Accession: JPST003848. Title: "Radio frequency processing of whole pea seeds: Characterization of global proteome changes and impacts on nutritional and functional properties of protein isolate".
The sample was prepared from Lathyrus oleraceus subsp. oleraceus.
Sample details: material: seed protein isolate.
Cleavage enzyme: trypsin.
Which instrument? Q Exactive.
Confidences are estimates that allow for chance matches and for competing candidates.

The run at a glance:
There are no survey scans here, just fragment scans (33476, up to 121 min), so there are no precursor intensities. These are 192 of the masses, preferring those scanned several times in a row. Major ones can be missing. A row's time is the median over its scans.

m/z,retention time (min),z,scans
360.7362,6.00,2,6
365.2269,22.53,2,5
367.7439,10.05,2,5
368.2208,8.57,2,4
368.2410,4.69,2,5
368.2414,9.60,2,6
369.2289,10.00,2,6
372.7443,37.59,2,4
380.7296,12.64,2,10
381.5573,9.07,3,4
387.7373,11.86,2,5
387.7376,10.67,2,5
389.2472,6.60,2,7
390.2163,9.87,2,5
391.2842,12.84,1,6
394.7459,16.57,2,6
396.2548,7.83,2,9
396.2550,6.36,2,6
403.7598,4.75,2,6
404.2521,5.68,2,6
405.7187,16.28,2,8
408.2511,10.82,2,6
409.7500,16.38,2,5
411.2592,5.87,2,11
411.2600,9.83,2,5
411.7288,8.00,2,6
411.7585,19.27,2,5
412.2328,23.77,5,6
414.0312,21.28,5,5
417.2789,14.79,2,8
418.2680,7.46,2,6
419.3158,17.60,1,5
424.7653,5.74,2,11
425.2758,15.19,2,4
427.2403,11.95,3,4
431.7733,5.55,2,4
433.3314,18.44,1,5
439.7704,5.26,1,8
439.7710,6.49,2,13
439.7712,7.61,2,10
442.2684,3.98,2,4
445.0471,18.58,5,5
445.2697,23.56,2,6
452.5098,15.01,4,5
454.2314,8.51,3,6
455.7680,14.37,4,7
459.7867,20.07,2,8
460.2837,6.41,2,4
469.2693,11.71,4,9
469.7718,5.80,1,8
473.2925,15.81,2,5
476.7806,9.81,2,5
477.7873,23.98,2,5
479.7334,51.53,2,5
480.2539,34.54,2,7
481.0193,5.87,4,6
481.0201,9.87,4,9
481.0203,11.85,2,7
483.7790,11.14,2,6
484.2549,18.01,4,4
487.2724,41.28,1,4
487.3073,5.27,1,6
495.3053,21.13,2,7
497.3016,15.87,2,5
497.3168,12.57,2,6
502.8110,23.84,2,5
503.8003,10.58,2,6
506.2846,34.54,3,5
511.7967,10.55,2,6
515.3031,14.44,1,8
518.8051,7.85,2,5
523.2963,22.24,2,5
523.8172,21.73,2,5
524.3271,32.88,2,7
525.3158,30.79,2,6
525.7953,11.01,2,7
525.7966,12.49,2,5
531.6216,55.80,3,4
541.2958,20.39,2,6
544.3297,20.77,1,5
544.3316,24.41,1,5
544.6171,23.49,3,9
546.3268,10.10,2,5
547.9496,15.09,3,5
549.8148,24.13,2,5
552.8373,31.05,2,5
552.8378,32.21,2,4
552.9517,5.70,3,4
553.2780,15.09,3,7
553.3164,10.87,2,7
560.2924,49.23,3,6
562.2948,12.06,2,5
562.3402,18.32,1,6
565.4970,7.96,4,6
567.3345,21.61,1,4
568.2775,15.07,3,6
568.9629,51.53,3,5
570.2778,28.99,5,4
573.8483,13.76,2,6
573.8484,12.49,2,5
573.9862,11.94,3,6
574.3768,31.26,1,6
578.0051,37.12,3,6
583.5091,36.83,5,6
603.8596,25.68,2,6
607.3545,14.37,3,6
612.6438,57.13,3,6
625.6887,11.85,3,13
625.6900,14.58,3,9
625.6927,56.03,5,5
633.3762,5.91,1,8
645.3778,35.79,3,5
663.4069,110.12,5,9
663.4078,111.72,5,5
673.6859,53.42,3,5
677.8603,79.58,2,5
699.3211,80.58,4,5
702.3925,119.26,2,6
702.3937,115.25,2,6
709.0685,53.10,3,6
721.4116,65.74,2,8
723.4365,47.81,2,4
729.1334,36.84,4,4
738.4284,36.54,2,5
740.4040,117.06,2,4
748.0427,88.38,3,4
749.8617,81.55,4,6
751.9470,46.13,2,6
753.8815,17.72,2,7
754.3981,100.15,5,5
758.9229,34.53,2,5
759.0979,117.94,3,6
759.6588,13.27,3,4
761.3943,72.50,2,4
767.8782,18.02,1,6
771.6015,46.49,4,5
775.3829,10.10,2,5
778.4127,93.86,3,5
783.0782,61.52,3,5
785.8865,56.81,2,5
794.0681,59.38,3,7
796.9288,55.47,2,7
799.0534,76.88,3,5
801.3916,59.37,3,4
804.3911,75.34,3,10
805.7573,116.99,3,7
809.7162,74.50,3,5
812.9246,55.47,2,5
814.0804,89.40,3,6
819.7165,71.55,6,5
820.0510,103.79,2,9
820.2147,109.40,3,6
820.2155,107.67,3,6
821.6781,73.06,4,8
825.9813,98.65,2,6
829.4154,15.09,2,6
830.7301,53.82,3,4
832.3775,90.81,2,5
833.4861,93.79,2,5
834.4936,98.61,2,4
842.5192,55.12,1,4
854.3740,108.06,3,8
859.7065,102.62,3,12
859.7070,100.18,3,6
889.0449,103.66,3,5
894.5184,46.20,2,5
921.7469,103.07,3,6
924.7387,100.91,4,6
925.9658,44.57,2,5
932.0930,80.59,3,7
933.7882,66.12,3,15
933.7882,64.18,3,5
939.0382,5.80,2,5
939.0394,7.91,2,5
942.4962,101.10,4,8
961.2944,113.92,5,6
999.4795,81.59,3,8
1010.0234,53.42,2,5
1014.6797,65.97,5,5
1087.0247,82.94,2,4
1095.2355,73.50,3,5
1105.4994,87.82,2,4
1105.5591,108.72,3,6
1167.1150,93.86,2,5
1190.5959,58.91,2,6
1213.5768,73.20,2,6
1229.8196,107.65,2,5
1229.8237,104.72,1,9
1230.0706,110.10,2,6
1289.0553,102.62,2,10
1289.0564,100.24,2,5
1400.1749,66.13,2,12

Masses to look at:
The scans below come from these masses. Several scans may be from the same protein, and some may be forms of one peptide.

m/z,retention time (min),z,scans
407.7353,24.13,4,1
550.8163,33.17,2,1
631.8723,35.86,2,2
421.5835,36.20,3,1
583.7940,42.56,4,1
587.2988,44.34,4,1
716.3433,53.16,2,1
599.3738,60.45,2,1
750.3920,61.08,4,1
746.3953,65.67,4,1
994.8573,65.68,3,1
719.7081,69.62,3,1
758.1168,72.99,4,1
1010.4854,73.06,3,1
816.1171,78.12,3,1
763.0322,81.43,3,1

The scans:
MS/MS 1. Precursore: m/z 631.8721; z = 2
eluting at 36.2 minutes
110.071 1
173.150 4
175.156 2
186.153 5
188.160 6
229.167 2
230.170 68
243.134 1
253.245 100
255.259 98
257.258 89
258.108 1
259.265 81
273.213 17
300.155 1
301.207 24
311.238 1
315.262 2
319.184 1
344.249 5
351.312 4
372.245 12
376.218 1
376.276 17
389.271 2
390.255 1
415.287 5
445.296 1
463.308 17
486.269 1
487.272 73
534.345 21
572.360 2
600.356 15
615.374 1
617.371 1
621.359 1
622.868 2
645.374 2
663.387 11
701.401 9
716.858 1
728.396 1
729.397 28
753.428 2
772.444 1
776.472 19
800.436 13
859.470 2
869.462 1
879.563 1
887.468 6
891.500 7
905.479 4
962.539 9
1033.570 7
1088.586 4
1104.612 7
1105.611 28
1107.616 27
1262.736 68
Peaks accounted for:
y1	376.28
y2	463.31
y3	534.35
y4	663.39
y5	776.47
y6	891.50
y7	962.54
b1	301.21
b2	372.25
b3	487.27
b4	600.36
b5	729.40
b6	800.44
b7	887.47
y2-H2O	445.30
y4-H2O	645.37
b7-H2O	869.46
a1	273.21
a2	344.25
a4	572.36
a5	701.40
a6	772.44
a7	859.47
parent-H2O^2+	622.87
parent	1262.74
ADL internal	300.16
intact tag	230.17
Leading candidate: (+229.16)-AADLEASK(+229.16) (99%)
Source protein: EF-hand domain-containing protein (KIW84_044709, A0A9D4XIE0)

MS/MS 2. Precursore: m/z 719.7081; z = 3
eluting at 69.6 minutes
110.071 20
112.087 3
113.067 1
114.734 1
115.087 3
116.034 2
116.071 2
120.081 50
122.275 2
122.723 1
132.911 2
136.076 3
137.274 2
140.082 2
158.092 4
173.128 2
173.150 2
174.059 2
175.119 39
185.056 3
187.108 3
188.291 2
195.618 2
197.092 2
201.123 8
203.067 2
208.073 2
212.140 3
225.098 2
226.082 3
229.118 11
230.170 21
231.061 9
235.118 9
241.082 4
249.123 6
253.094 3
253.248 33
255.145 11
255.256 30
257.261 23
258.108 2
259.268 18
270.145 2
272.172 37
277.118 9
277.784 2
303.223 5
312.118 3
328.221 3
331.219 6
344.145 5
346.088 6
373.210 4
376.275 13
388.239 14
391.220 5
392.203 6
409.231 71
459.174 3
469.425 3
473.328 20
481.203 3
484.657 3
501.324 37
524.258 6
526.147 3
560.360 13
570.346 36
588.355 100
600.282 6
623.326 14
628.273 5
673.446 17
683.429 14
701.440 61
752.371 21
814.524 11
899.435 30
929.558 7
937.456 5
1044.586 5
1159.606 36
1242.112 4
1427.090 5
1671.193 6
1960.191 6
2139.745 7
Peaks accounted for:
y1	175.12
y2	272.17
y3	409.23
y4	524.26
y5	623.33
y6	752.37
y7	899.44
b1	331.22
b2	388.24
b3	501.32
b4	588.36
b5	701.44
b6	814.52
b7	929.56
b8	1044.59
b9	1159.61
y1-NH3	158.09
y2-NH3	255.15
y3-H2O	391.22
y3-NH3	392.20
b4-H2O	570.35
b5-H2O	683.43
a1	303.22
a3	473.33
a4	560.36
a5	673.45
LS-CO internal	173.13
LS internal	201.12
DD-CO internal	203.07
DH-CO internal	225.10
LD internal	229.12
DD internal	231.06
HP internal	235.12
FE-CO internal	249.12
DH internal	253.09
FE internal	277.12
LDD internal	344.15
DDD internal	346.09
LDDD internal	459.17
EVDH internal	481.20
H immonium	110.07
R-NH3 immonium	112.09
F immonium	120.08
intact tag	230.17
Leading candidate: (+229.16)-TGLSILDDDVFEVDHPR (99%)
Source protein: COP9 signalosome complex subunit 3 (KIW84_012181, A0A9D5BGX5)

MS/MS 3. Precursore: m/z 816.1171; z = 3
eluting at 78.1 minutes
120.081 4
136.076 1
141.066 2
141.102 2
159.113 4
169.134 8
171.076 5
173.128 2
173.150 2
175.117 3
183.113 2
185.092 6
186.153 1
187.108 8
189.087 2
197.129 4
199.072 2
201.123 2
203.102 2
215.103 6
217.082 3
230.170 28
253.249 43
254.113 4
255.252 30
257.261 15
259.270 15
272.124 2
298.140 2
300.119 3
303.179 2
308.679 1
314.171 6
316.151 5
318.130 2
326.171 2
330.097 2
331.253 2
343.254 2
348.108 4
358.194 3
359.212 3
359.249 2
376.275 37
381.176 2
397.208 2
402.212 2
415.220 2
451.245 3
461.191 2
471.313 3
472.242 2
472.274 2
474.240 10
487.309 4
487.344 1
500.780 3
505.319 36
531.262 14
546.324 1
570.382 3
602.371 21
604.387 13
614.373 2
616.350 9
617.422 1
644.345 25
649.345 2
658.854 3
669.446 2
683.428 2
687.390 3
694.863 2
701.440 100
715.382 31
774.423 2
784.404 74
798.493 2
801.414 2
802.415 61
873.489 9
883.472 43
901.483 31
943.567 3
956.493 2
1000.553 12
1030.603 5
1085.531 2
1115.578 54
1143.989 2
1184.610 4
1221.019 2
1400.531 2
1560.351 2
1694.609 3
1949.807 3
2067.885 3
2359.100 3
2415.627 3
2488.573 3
Peaks accounted for:
y1	376.28
y2	505.32
y3	604.39
y4	701.44
y6	943.57
y7	1030.60
b1	359.21
b2	474.24
b3	531.26
b4	644.35
b5	715.38
b6	802.42
b7	901.48
b8	1000.55
b9	1115.58
y1-NH3	359.25
y2-H2O	487.31
y4-H2O	683.43
b6-H2O	784.40
b7-H2O	883.47
a4	616.35
a5	687.39
a6	774.42
a7	873.49
SV-CO internal	159.11
PV-CO internal	169.13
TS-H2O internal	171.08
VT-CO internal	173.13
VT-H2O internal	183.11
TT-H2O internal	185.09
SV internal	187.11
TS internal	189.09
PV internal	197.13
SE-H2O internal	199.07
VT internal	201.12
TT internal	203.10
VD internal	215.10
SE internal	217.08
DVT-H2O internal	298.14
TSE-H2O internal	300.12
VVD internal	314.17
DVT internal	316.15
TSE internal	318.13
PVE internal	326.17
VDVT internal	415.22
intact tag	230.17
Leading candidate: (+229.16)-EDGLASVVDVTTSELPVEK(+229.16) (99%)
Source protein: ER membrane protein complex subunit 1 (KIW84_050750, A0A9D4WM46)

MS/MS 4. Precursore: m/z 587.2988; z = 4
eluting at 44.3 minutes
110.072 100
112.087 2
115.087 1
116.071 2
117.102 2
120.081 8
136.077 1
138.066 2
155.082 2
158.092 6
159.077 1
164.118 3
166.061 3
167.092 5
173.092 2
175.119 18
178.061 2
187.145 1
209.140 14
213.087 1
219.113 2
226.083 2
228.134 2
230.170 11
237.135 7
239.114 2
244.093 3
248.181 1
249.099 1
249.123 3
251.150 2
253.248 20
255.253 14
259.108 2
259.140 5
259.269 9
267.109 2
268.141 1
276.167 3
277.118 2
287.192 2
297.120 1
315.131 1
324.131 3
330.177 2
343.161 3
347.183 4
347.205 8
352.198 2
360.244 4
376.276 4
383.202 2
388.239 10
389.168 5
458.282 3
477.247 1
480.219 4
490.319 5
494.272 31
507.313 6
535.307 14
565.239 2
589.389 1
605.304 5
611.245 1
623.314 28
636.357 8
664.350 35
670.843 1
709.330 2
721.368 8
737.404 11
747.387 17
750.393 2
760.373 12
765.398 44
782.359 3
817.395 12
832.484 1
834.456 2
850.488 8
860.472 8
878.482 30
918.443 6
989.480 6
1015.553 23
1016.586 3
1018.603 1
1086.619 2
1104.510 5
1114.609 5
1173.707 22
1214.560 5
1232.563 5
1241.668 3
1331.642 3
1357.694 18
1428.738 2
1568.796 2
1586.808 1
Peaks accounted for:
y1	175.12
y2	276.17
y3	347.21
y4	494.27
y5	623.31
y6	760.37
y7	817.40
y8	918.44
y9	989.48
y10	1104.51
y11	1232.56
y12	1331.64
b1	287.19
b2	388.24
b3	535.31
b4	664.35
b5	765.40
b6	878.48
b8	1114.61
b10	1357.69
b11	1428.74
b13	1586.81
y1-NH3	158.09
y2-NH3	259.14
y3-NH3	330.18
y4-NH3	477.25
y5-H2O	605.30
y11-H2O	1214.56
b5-H2O	747.39
b6-H2O	860.47
b10-NH3^2+	670.84
b13-H2O	1568.80
a2	360.24
a3	507.31
a4	636.36
a5	737.40
a6	850.49
a8	1086.62
AT-H2O internal	155.08
TG internal	159.08
AT internal	173.09
HV-CO internal	209.14
FA internal	219.11
VQ internal	228.13
HV internal	237.14
HE-CO internal	239.11
QD internal	244.09
HE-H2O internal	249.10
TF internal	249.12
IH internal	251.15
FE-H2O internal	259.11
HE internal	267.11
FE internal	277.12
QDA internal	315.13
GHE internal	324.13
VQD internal	343.16
TIH internal	352.20
HVQD internal	480.22
H immonium	110.07
R-NH3 immonium	112.09
F immonium	120.08
intact tag	230.17
Leading candidate: (+229.16)-GTFETIHVQDATGHEFATR (99%)
Source protein: a variant or close relative of 40S ribosomal protein S4 (KIW84_076768, A0A9D4VXD6)

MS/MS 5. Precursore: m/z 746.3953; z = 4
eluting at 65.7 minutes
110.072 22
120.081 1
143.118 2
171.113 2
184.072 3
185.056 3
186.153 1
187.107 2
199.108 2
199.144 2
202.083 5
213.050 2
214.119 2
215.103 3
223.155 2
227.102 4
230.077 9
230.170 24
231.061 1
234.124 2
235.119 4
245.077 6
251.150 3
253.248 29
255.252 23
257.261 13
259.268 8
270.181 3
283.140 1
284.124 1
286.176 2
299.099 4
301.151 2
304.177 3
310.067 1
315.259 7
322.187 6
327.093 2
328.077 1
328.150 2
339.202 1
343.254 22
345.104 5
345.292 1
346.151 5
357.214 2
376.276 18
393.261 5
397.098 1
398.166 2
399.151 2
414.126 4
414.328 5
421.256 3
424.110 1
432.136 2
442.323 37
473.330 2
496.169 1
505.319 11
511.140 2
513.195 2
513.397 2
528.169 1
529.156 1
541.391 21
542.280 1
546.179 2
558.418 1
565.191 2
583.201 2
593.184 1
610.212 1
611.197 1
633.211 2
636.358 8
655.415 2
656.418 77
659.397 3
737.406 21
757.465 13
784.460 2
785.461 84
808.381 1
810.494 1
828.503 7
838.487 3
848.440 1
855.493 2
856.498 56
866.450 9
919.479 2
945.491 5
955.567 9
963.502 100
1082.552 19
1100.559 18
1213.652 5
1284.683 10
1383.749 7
Peaks accounted for:
y1	376.28
y2	505.32
y3	636.36
y4	737.41
y5	866.45
y6	963.50
y7	1100.56
y8	1213.65
y9	1284.68
y10	1383.75
b1	343.25
b2	442.32
b3	541.39
b4	656.42
b5	785.46
b6	856.50
b7	955.57
y5-H2O	848.44
y6-H2O	945.49
y7-H2O	1082.55
b6-H2O	838.49
a1	315.26
a2	414.33
a3	513.40
a5	757.47
a6	828.50
AV-CO internal	143.12
AV internal	171.11
NS-H2O internal	184.07
SV internal	187.11
PE-CO internal	199.11
VV internal	199.14
NS internal	202.08
VN internal	214.12
VD internal	215.10
LH-CO internal	223.16
PE internal	227.10
ND internal	230.08
DD internal	231.06
HP internal	235.12
DE internal	245.08
LH internal	251.15
VVA internal	270.18
NSV-H2O internal	283.14
SVV internal	286.18
NSV internal	301.15
ALH internal	322.19
PET internal	328.15
NDD internal	345.10
SVVA internal	357.21
VALH internal	421.26
DDNS internal	432.14
H immonium	110.07
intact tag	230.17
Leading candidate: (+229.16)-LVVDEAVNDDNSVVALHPETMEK(+229.16) (99%)
Source protein: Cell division control protein 48 E (KIW84_061976, A0A9D5A326)

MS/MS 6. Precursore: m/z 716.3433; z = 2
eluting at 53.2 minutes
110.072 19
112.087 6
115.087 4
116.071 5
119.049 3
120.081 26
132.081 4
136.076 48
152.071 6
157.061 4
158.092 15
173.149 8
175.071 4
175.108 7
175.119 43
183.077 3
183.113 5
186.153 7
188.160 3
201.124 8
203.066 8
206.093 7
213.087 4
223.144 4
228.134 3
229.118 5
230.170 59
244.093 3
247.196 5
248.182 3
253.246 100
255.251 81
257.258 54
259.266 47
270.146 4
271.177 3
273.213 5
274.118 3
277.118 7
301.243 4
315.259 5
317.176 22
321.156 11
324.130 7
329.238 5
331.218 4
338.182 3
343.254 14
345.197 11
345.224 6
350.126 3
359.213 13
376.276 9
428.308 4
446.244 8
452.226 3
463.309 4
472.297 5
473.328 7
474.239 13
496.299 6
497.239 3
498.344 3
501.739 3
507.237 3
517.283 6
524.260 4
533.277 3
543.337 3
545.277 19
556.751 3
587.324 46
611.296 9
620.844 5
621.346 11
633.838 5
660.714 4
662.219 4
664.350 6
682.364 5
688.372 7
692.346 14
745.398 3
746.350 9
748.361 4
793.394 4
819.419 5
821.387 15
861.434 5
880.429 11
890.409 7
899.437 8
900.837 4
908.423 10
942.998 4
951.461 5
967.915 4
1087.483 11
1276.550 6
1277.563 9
Peaks accounted for:
y1	175.12
y2	338.18
y3	524.26
y4	611.30
y8	1087.48
b1	345.20
b2	474.24
b3	545.28
b4	692.35
b5	821.39
b6	908.42
y1-NH3	158.09
y2-NH3	321.16
y3-NH3	507.24
b6-H2O	890.41
a2	446.24
a3	517.28
a4	664.35
a5	793.39
a6	880.43
R-NH3 immonium	112.09
F immonium	120.08
Y immonium	136.08
intact tag	230.17
Leading candidate: (+229.16)-DEAFESWYR (99%)
Source protein: Methylenetetrahydrofolate reductase (KIW84_063214, A0A9D5A4J3)

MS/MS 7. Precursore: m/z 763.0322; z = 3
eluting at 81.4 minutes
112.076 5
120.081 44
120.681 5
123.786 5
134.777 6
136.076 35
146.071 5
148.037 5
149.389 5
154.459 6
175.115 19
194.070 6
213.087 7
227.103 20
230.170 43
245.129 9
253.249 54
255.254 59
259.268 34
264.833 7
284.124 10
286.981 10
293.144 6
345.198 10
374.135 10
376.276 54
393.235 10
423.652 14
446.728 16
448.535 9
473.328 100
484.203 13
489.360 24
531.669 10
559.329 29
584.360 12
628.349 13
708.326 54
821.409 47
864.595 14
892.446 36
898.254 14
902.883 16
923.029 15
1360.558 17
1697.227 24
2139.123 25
Peaks accounted for:
y1	376.28
y2	473.33
b1	345.20
b3	559.33
b4	708.33
b5	821.41
b6	892.45
y3-H2O	584.36
intact tag	230.17
Leading candidate: [+229.1629]-DTIC[+45.9877]IALADDTC[+45.9877]EEPK[+229.1629] (90%)
Source protein: a variant or close relative of Cell division control protein 48 E (KIW84_061976, A0A9D5A326)

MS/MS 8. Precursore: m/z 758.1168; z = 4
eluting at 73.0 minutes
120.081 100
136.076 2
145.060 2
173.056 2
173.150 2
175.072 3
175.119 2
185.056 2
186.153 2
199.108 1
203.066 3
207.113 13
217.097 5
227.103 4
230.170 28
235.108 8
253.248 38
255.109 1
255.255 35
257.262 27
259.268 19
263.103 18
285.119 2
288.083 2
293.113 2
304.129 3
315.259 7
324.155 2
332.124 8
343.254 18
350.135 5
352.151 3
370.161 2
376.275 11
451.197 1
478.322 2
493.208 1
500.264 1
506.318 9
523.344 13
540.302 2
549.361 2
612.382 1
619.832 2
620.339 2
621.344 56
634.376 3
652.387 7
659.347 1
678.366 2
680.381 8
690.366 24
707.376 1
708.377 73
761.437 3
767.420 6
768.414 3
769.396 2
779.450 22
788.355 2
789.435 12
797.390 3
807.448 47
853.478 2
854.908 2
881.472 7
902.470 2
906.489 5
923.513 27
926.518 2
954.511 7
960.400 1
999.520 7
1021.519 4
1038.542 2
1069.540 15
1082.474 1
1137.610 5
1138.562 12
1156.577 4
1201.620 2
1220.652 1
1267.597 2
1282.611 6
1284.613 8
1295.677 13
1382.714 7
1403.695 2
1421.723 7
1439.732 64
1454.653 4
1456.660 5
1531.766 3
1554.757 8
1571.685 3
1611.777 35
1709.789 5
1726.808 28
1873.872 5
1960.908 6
Peaks accounted for:
y1	376.28
y2	523.34
y3	652.39
y4	767.42
y5	923.51
y6	1038.54
y7	1137.61
y8^2+	619.83
y9	1295.68
y10	1382.71
y11	1439.73
y12	1554.76
y13	1611.78
y14	1726.81
y15	1873.87
y16	1960.91
b1	343.25
b2	506.32
b3	621.34
b4	708.38
b5	807.45
b6	954.51
b7	1069.54
b8	1156.58
y3-H2O	634.38
y5-NH3	906.49
y6-NH3	1021.52
y8-H2O	1220.65
y11-H2O	1421.72
y13-H2O^2+	797.39
y14-NH3	1709.79
y14-H2O^2+	854.91
b4-H2O	690.37
b5-H2O	789.44
b8-H2O	1138.56
a1	315.26
a2	478.32
a4	680.38
a5	779.45
a6	926.52
GS internal	145.06
DG internal	173.06
DS-CO internal	175.07
DS-H2O internal	185.06
DS internal	203.07
SF-CO internal	207.11
SF-H2O internal	217.10
SF internal	235.11
FD internal	263.10
DGD internal	288.08
FDS-H2O internal	332.12
FDS internal	350.14
F immonium	120.08
Y immonium	136.08
intact tag	230.17
Leading candidate: (+229.16)-LYDSVFDSFDGDGSGTVDRDEFK(+229.16) (99%)
Source protein: EF-hand domain-containing protein (KIW84_044709, A0A9D4XIE0)

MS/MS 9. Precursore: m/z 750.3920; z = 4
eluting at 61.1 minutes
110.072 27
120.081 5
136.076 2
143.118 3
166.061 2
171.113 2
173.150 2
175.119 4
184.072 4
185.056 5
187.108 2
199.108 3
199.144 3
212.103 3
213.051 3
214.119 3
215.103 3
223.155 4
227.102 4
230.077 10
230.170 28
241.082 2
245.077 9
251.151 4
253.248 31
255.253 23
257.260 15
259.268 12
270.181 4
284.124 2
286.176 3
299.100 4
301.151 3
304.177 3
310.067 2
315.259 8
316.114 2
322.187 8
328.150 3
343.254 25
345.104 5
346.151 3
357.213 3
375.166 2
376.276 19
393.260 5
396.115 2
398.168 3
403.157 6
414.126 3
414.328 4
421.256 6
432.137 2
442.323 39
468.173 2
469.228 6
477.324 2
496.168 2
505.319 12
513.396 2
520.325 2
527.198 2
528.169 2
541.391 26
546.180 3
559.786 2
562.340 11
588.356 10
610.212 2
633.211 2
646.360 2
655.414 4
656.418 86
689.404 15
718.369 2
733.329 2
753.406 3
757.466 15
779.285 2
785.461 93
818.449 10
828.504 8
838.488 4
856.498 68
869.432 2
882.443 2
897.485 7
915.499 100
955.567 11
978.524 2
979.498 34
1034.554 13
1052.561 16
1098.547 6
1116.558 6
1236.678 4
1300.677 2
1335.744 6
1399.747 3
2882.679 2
Relative to scan 5, this peptide measures about 15.99 Da heavier. The peaks in common include scan 5's b2, b3, b4, b5, b6, b7, y1 and y2. Shifted by that mass: that scan's y4 to 753.41, y5 to 882.44, y6 to 979.50, y7 to 1116.56, y9 to 1300.68.
Peaks accounted for:
y1	376.28
y2	505.32
y4	753.41
y5	882.44
y6	979.50
y7	1116.56
y9	1300.68
y10	1399.75
b1	343.25
b2	442.32
b3	541.39
b4	656.42
b5	785.46
b6	856.50
b7	955.57
y3-CH4SO	588.36
y4-CH4SO	689.40
y5-CH4SO	818.45
y6-CH4SO	915.50
y7-CH4SO	1052.56
y7-H2O	1098.55
y9-CH4SO	1236.68
y10-CH4SO	1335.74
b6-H2O	838.49
a1	315.26
a2	414.33
a3	513.40
a5	757.47
a6	828.50
AV-CO internal	143.12
AV internal	171.11
SV internal	187.11
PE-CO internal	199.11
VV internal	199.14
VN internal	214.12
VD internal	215.10
LH-CO internal	223.16
PE internal	227.10
ND internal	230.08
DE internal	245.08
LH internal	251.15
VVA internal	270.18
SVV internal	286.18
NSV internal	301.15
DEA internal	316.11
ALH internal	322.19
PET internal	328.15
NDD internal	345.10
SVVA internal	357.21
VALH internal	421.26
DDNS internal	432.14
H immonium	110.07
intact tag	230.17
Leading candidate: (+229.16)-LVVDEAVNDDNSVVALHPETM(+15.99)EK(+229.16) (99%)
Source protein: Cell division control protein 48 E (KIW84_061976, A0A9D5A326)

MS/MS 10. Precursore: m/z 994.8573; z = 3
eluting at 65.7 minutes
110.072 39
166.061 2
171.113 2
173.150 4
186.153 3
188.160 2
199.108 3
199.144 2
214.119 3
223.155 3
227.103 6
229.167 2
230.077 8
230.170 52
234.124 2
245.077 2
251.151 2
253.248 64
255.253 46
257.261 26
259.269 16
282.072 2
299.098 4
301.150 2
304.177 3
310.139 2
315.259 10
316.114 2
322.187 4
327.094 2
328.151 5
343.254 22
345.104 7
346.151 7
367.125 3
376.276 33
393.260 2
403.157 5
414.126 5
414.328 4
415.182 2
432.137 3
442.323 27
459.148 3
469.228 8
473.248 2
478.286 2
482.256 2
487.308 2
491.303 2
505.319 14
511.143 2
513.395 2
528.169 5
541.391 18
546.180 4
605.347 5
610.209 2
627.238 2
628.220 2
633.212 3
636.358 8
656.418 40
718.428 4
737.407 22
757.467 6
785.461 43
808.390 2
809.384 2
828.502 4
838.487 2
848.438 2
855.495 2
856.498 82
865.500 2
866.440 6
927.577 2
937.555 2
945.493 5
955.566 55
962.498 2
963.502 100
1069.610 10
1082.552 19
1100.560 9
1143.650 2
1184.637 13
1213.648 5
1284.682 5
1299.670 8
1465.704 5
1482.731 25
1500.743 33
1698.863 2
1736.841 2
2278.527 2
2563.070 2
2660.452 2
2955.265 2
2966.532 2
Same neutral mass as scan 5, in a different charge state and at about the same time. Shared peaks include that scan's y1, y2, y3, y4, y6, y7, y8 and y9.
Peaks accounted for:
y1	376.28
y2	505.32
y3	636.36
y4	737.41
y6	963.50
y6^2+	482.26
y7	1100.56
y8	1213.65
y9	1284.68
b1	343.25
b2	442.32
b3	541.39
b4	656.42
b5	785.46
b6	856.50
b7	955.57
b8	1069.61
b9	1184.64
b10	1299.67
b12	1500.74
b14	1698.86
y2-H2O	487.31
y5-H2O	848.44
y6-H2O	945.49
y6-H2O^2+	473.25
y7-H2O	1082.55
b6-H2O	838.49
b7-H2O	937.56
b12-H2O	1482.73
a1	315.26
a2	414.33
a3	513.40
a5	757.47
a6	828.50
a7	927.58
AV internal	171.11
PE-CO internal	199.11
VV internal	199.14
VN internal	214.12
LH-CO internal	223.16
PE internal	227.10
ND internal	230.08
DE internal	245.08
LH internal	251.15
NSV internal	301.15
PET-H2O internal	310.14
DEA internal	316.11
ALH internal	322.19
PET internal	328.15
NDD internal	345.10
VDEA internal	415.18
DDNS internal	432.14
NDDN internal	459.15
H immonium	110.07
intact tag	230.17
Leading candidate: (+229.16)-LVVDEAVNDDNSVVALHPETMEK(+229.16) (99%)
Source protein: Cell division control protein 48 E (KIW84_061976, A0A9D5A326)

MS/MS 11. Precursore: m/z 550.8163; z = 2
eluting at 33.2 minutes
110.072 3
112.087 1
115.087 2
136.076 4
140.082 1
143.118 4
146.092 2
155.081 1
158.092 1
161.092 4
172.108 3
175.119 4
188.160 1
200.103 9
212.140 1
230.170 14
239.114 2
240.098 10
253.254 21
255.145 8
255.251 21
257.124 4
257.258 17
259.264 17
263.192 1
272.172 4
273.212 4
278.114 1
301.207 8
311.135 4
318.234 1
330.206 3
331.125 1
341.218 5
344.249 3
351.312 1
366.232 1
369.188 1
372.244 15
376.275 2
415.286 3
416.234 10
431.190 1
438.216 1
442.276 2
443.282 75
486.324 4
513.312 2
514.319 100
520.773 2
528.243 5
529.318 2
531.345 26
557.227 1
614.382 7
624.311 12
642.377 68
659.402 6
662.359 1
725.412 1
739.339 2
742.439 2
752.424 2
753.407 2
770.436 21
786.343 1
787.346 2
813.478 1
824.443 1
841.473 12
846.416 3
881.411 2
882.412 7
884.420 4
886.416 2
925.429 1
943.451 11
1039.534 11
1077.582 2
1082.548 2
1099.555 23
Peaks accounted for:
y2	161.09
b1	301.21
b2	372.24
b3	443.28
b4	514.32
b5	642.38
b6	770.44
b7	841.47
b6-H2O	752.42
b6-NH3	753.41
b7-NH3	824.44
a1	273.21
a2	344.25
a3	415.29
a4	486.32
a5	614.38
a6	742.44
a7	813.48
AQ-CO internal	172.11
AQ internal	200.10
QQ internal	257.12
intact tag	230.17
Leading candidate: (+229.16)-AAAAQQAVAA (99%)
Source protein: a variant or close relative of 40S ribosomal protein S4 (KIW84_076768, A0A9D4VXD6)

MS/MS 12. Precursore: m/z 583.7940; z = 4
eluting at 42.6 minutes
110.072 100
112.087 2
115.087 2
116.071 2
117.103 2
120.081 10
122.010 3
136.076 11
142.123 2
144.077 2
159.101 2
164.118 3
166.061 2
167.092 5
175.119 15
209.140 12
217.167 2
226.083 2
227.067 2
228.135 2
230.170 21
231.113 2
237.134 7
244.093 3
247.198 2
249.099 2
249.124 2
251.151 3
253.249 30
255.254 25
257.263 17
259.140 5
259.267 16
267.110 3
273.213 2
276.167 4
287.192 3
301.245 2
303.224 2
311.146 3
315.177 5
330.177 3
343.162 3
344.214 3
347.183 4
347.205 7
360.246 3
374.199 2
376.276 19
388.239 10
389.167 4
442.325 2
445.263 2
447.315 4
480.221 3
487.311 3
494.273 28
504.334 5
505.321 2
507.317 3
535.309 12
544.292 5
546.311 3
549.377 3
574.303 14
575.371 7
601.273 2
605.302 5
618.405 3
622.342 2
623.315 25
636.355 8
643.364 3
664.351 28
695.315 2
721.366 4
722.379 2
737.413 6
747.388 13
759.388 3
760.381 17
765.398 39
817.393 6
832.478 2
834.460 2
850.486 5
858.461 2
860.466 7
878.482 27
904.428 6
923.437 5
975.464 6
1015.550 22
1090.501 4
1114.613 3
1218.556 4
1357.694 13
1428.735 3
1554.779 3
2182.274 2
Peaks accounted for:
y1	175.12
y2	276.17
y3	347.21
y4	494.27
y5	623.32
y6	760.38
y7	817.39
y8	904.43
y9	975.46
y10	1090.50
y11	1218.56
b1	287.19
b2	388.24
b3	535.31
b4	664.35
b5	765.40
b6	878.48
b7	1015.55
b8	1114.61
b10	1357.69
b11	1428.74
y2-NH3	259.14
y3-NH3	330.18
y5-H2O	605.30
b5-H2O	747.39
b6-H2O	860.47
b13-H2O	1554.78
a2	360.25
a3	507.32
a4	636.36
a6	850.49
HV-CO internal	209.14
VQ internal	228.14
TF-H2O internal	231.11
HV internal	237.13
QD internal	244.09
HE-H2O internal	249.10
TF internal	249.12
IH internal	251.15
HE internal	267.11
VQD internal	343.16
HVQD internal	480.22
H immonium	110.07
R-NH3 immonium	112.09
F immonium	120.08
intact tag	230.17
Leading candidate: (+229.16)-GTFETIHVQDASGHEFATR (99%)
Source protein: 40S ribosomal protein S4 (KIW84_076768, A0A9D4VXD6)

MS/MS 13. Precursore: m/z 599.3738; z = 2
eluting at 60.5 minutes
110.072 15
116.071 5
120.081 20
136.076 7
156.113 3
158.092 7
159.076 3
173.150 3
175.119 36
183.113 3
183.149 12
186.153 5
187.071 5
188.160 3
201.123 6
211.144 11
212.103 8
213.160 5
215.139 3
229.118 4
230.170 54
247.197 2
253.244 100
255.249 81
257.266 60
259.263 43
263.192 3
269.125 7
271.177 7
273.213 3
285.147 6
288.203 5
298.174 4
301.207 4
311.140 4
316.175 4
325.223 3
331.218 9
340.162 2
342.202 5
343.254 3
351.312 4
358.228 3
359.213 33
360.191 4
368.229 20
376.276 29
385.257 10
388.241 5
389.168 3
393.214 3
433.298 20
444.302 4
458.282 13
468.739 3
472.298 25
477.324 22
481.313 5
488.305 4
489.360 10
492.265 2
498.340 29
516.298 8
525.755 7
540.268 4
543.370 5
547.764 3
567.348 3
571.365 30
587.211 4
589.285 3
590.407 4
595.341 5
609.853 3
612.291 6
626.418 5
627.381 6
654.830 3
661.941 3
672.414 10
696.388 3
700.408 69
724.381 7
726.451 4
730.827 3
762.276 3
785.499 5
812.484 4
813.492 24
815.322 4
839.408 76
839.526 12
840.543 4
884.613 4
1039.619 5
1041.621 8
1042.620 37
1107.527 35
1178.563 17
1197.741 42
Peaks accounted for:
y1	175.12
y2	288.20
y3	385.26
y4	498.34
y5	627.38
y6	726.45
b1	359.21
b2	472.30
b3	571.37
b4	700.41
b5	813.49
y1-NH3	158.09
y2-NH3	271.18
y3-NH3	368.23
y4-NH3	481.31
a1	331.22
a2	444.30
a3	543.37
a4	672.41
a5	785.50
parent	1197.74
LVE internal	342.20
intact tag	230.17
Leading candidate: (+229.16)-ELVELPLR (99%)
Source protein: Cell division control protein 48 E (KIW84_061976, A0A9D5A326)

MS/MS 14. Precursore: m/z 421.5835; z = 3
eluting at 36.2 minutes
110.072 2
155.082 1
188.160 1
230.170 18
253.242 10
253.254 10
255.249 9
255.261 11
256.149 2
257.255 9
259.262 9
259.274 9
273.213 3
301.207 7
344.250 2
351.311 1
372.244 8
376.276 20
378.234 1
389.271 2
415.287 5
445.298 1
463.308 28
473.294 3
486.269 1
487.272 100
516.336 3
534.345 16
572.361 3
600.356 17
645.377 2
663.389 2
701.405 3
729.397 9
Same neutral mass as scan 1, at another charge and at about the same time. Recurring here: scan 1's b2, b3, b4, b5, y1, y2, y3 and y4.
Peaks accounted for:
y1	376.28
y2	463.31
y3	534.35
y4	663.39
b1	301.21
b2	372.24
b3	487.27
b4	600.36
b5	729.40
y2-H2O	445.30
y3-H2O	516.34
y4-H2O	645.38
a1	273.21
a2	344.25
a4	572.36
a5	701.41
intact tag	230.17
Leading candidate: (+229.16)-AADLEASK(+229.16) (99%)
Source protein: EF-hand domain-containing protein (KIW84_044709, A0A9D4XIE0)

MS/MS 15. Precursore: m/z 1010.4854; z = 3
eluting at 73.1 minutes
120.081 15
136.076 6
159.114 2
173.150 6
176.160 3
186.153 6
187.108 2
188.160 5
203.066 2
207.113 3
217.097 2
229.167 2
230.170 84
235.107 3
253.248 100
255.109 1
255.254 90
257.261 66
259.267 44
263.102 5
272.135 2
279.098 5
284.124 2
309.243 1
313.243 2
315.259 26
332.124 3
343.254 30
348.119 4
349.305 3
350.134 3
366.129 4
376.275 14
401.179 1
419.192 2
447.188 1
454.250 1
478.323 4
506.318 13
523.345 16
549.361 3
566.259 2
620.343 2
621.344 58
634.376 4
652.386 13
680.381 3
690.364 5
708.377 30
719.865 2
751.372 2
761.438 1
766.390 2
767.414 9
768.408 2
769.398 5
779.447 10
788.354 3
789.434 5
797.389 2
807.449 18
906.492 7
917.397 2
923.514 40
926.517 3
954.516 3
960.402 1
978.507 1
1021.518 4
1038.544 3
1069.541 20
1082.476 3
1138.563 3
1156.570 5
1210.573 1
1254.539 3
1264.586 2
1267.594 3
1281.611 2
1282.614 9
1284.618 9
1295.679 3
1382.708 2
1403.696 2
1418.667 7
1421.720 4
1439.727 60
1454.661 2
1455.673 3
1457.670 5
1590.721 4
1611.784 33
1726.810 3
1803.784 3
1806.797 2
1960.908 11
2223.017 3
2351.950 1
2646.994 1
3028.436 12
The same neutral mass as scan 8, at another charge and at about the same time. The peaks in common include scan 8's y5, y6, y9, y10, y11, y13, y14 and y16.
Peaks accounted for:
y1	376.28
y2	523.35
y3	652.39
y4	767.41
y5	923.51
y6	1038.54
y9	1295.68
y10	1382.71
y11	1439.73
y13	1611.78
y14	1726.81
y16	1960.91
y18	2223.02
b1	343.25
b2	506.32
b3	621.34
b4	708.38
b5	807.45
b6	954.52
b7	1069.54
b8	1156.57
b10	1418.67
b12	1590.72
y3-H2O	634.38
y5-NH3	906.49
y6-NH3	1021.52
y11-H2O	1421.72
y13-H2O^2+	797.39
b4-H2O	690.36
b5-H2O	789.43
b8-H2O	1138.56
b11-H2O	1457.67
a1	315.26
a2	478.32
a4	680.38
a5	779.45
a6	926.52
SV-CO internal	159.11
SV internal	187.11
DS internal	203.07
SF-CO internal	207.11
SF-H2O internal	217.10
SF internal	235.11
FD internal	263.10
DR internal	272.14
YD internal	279.10
FDS-H2O internal	332.12
YDS-H2O internal	348.12
FDS internal	350.13
YDS internal	366.13
RDE internal	401.18
F immonium	120.08
Y immonium	136.08
intact tag	230.17
Leading candidate: (+229.16)-LYDSVFDSFDGDGSGTVDRDEFK(+229.16) (99%)
Source protein: EF-hand domain-containing protein (KIW84_044709, A0A9D4XIE0)

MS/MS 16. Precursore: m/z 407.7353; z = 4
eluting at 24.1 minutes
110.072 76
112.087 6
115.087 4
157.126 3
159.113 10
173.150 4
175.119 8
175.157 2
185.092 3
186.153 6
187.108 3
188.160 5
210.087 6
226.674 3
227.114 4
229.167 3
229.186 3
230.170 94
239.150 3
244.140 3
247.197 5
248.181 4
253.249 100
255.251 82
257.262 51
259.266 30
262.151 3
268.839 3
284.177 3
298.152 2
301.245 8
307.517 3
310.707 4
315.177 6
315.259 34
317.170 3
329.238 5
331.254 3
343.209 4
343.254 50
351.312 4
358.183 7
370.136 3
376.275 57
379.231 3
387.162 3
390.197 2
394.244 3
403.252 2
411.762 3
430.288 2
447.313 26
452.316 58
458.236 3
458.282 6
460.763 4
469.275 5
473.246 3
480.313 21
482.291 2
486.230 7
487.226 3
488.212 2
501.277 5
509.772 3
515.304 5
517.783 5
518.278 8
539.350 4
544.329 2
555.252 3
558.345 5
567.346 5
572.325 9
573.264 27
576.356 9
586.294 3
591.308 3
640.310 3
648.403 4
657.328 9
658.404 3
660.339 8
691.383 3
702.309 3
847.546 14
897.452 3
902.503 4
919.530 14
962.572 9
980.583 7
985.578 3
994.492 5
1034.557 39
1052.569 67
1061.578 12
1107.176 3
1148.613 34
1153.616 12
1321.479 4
Peaks accounted for:
y1	376.28
y2	447.31
y3	576.36
y4	691.38
y7	1061.58
y8	1148.61
b1	343.25
b2	480.31
b3	567.35
b3^2+	284.18
b5^2+	411.76
b6^2+	469.28
b7	1052.57
b8^2+	591.31
y2-NH3	430.29
y3-H2O	558.35
y6-NH3^2+	473.25
b4-H2O	648.40
b5-NH3^2+	403.25
b6-H2O	919.53
b6-NH3^2+	460.76
b7-H2O	1034.56
b7-H2O^2+	517.78
b7-NH3^2+	518.28
a1	315.26
a2	452.32
a3	539.35
SV-CO internal	159.11
SV internal	187.11
SVR internal	343.21
RDD internal	387.16
SVRD internal	458.24
VRDD internal	486.23
H immonium	110.07
R-NH3 immonium	112.09
intact tag	230.17
Leading candidate: (+229.16)-LHSVRDDEAK(+229.16) (99%)
Source protein: 40S ribosomal protein S4 (KIW84_076768, A0A9D4VXD6)

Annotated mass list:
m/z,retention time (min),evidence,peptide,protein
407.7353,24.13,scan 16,(+229.16)-LHSVRDDEAK(+229.16),40S ribosomal protein S4 (A0A9D4VXD6)
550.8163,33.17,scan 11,(+229.16)-AAAAQQAVAA,a variant or close relative of 40S ribosomal protein S4 (A0A9D4VXD6)
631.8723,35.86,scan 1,(+229.16)-AADLEASK(+229.16),EF-hand domain-containing protein (A0A9D4XIE0)
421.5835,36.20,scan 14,(+229.16)-AADLEASK(+229.16),EF-hand domain-containing protein (A0A9D4XIE0)
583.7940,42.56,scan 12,(+229.16)-GTFETIHVQDASGHEFATR,40S ribosomal protein S4 (A0A9D4VXD6)
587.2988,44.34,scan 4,(+229.16)-GTFETIHVQDATGHEFATR,a variant or close relative of 40S ribosomal protein S4 (A0A9D4VXD6)
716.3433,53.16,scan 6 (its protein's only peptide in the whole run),(+229.16)-DEAFESWYR,Methylenetetrahydrofolate reductase (A0A9D5A4J3) (rests on one peptide)
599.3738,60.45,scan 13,(+229.16)-ELVELPLR,Cell division control protein 48 E (A0A9D5A326)
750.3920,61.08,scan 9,(+229.16)-LVVDEAVNDDNSVVALHPETM(+15.99)EK(+229.16),Cell division control protein 48 E (A0A9D5A326)
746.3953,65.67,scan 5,(+229.16)-LVVDEAVNDDNSVVALHPETMEK(+229.16),Cell division control protein 48 E (A0A9D5A326)
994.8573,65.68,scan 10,(+229.16)-LVVDEAVNDDNSVVALHPETMEK(+229.16),Cell division control protein 48 E (A0A9D5A326)
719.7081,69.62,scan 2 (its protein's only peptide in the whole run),(+229.16)-TGLSILDDDVFEVDHPR,COP9 signalosome complex subunit 3 (A0A9D5BGX5) (rests on one peptide)
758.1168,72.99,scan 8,(+229.16)-LYDSVFDSFDGDGSGTVDRDEFK(+229.16),EF-hand domain-containing protein (A0A9D4XIE0)
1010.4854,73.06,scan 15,(+229.16)-LYDSVFDSFDGDGSGTVDRDEFK(+229.16),EF-hand domain-containing protein (A0A9D4XIE0)
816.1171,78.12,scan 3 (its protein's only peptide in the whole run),(+229.16)-EDGLASVVDVTTSELPVEK(+229.16),ER membrane protein complex subunit 1 (A0A9D4WM46) (rests on one peptide)
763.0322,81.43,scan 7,[+229.1629]-DTIC[+45.9877]IALADDTC[+45.9877]EEPK[+229.1629],a variant or close relative of Cell division control protein 48 E (A0A9D5A326)

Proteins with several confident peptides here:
- Scans 1, 8, 14 and 15: 2 peptides of EF-hand domain-containing protein (KIW84_044709, A0A9D4XIE0). These scans cover residues 73-95 and 129-136 of its 141 residues.
- Scans 4, 11, 12 and 16: 4 peptides of 40S ribosomal protein S4 (KIW84_076768, A0A9D4VXD6) or of its close relatives.
- Scans 5, 7, 9, 10 and 13: 3 peptides of Cell division control protein 48 E (KIW84_061976, A0A9D5A326) or of its close relatives.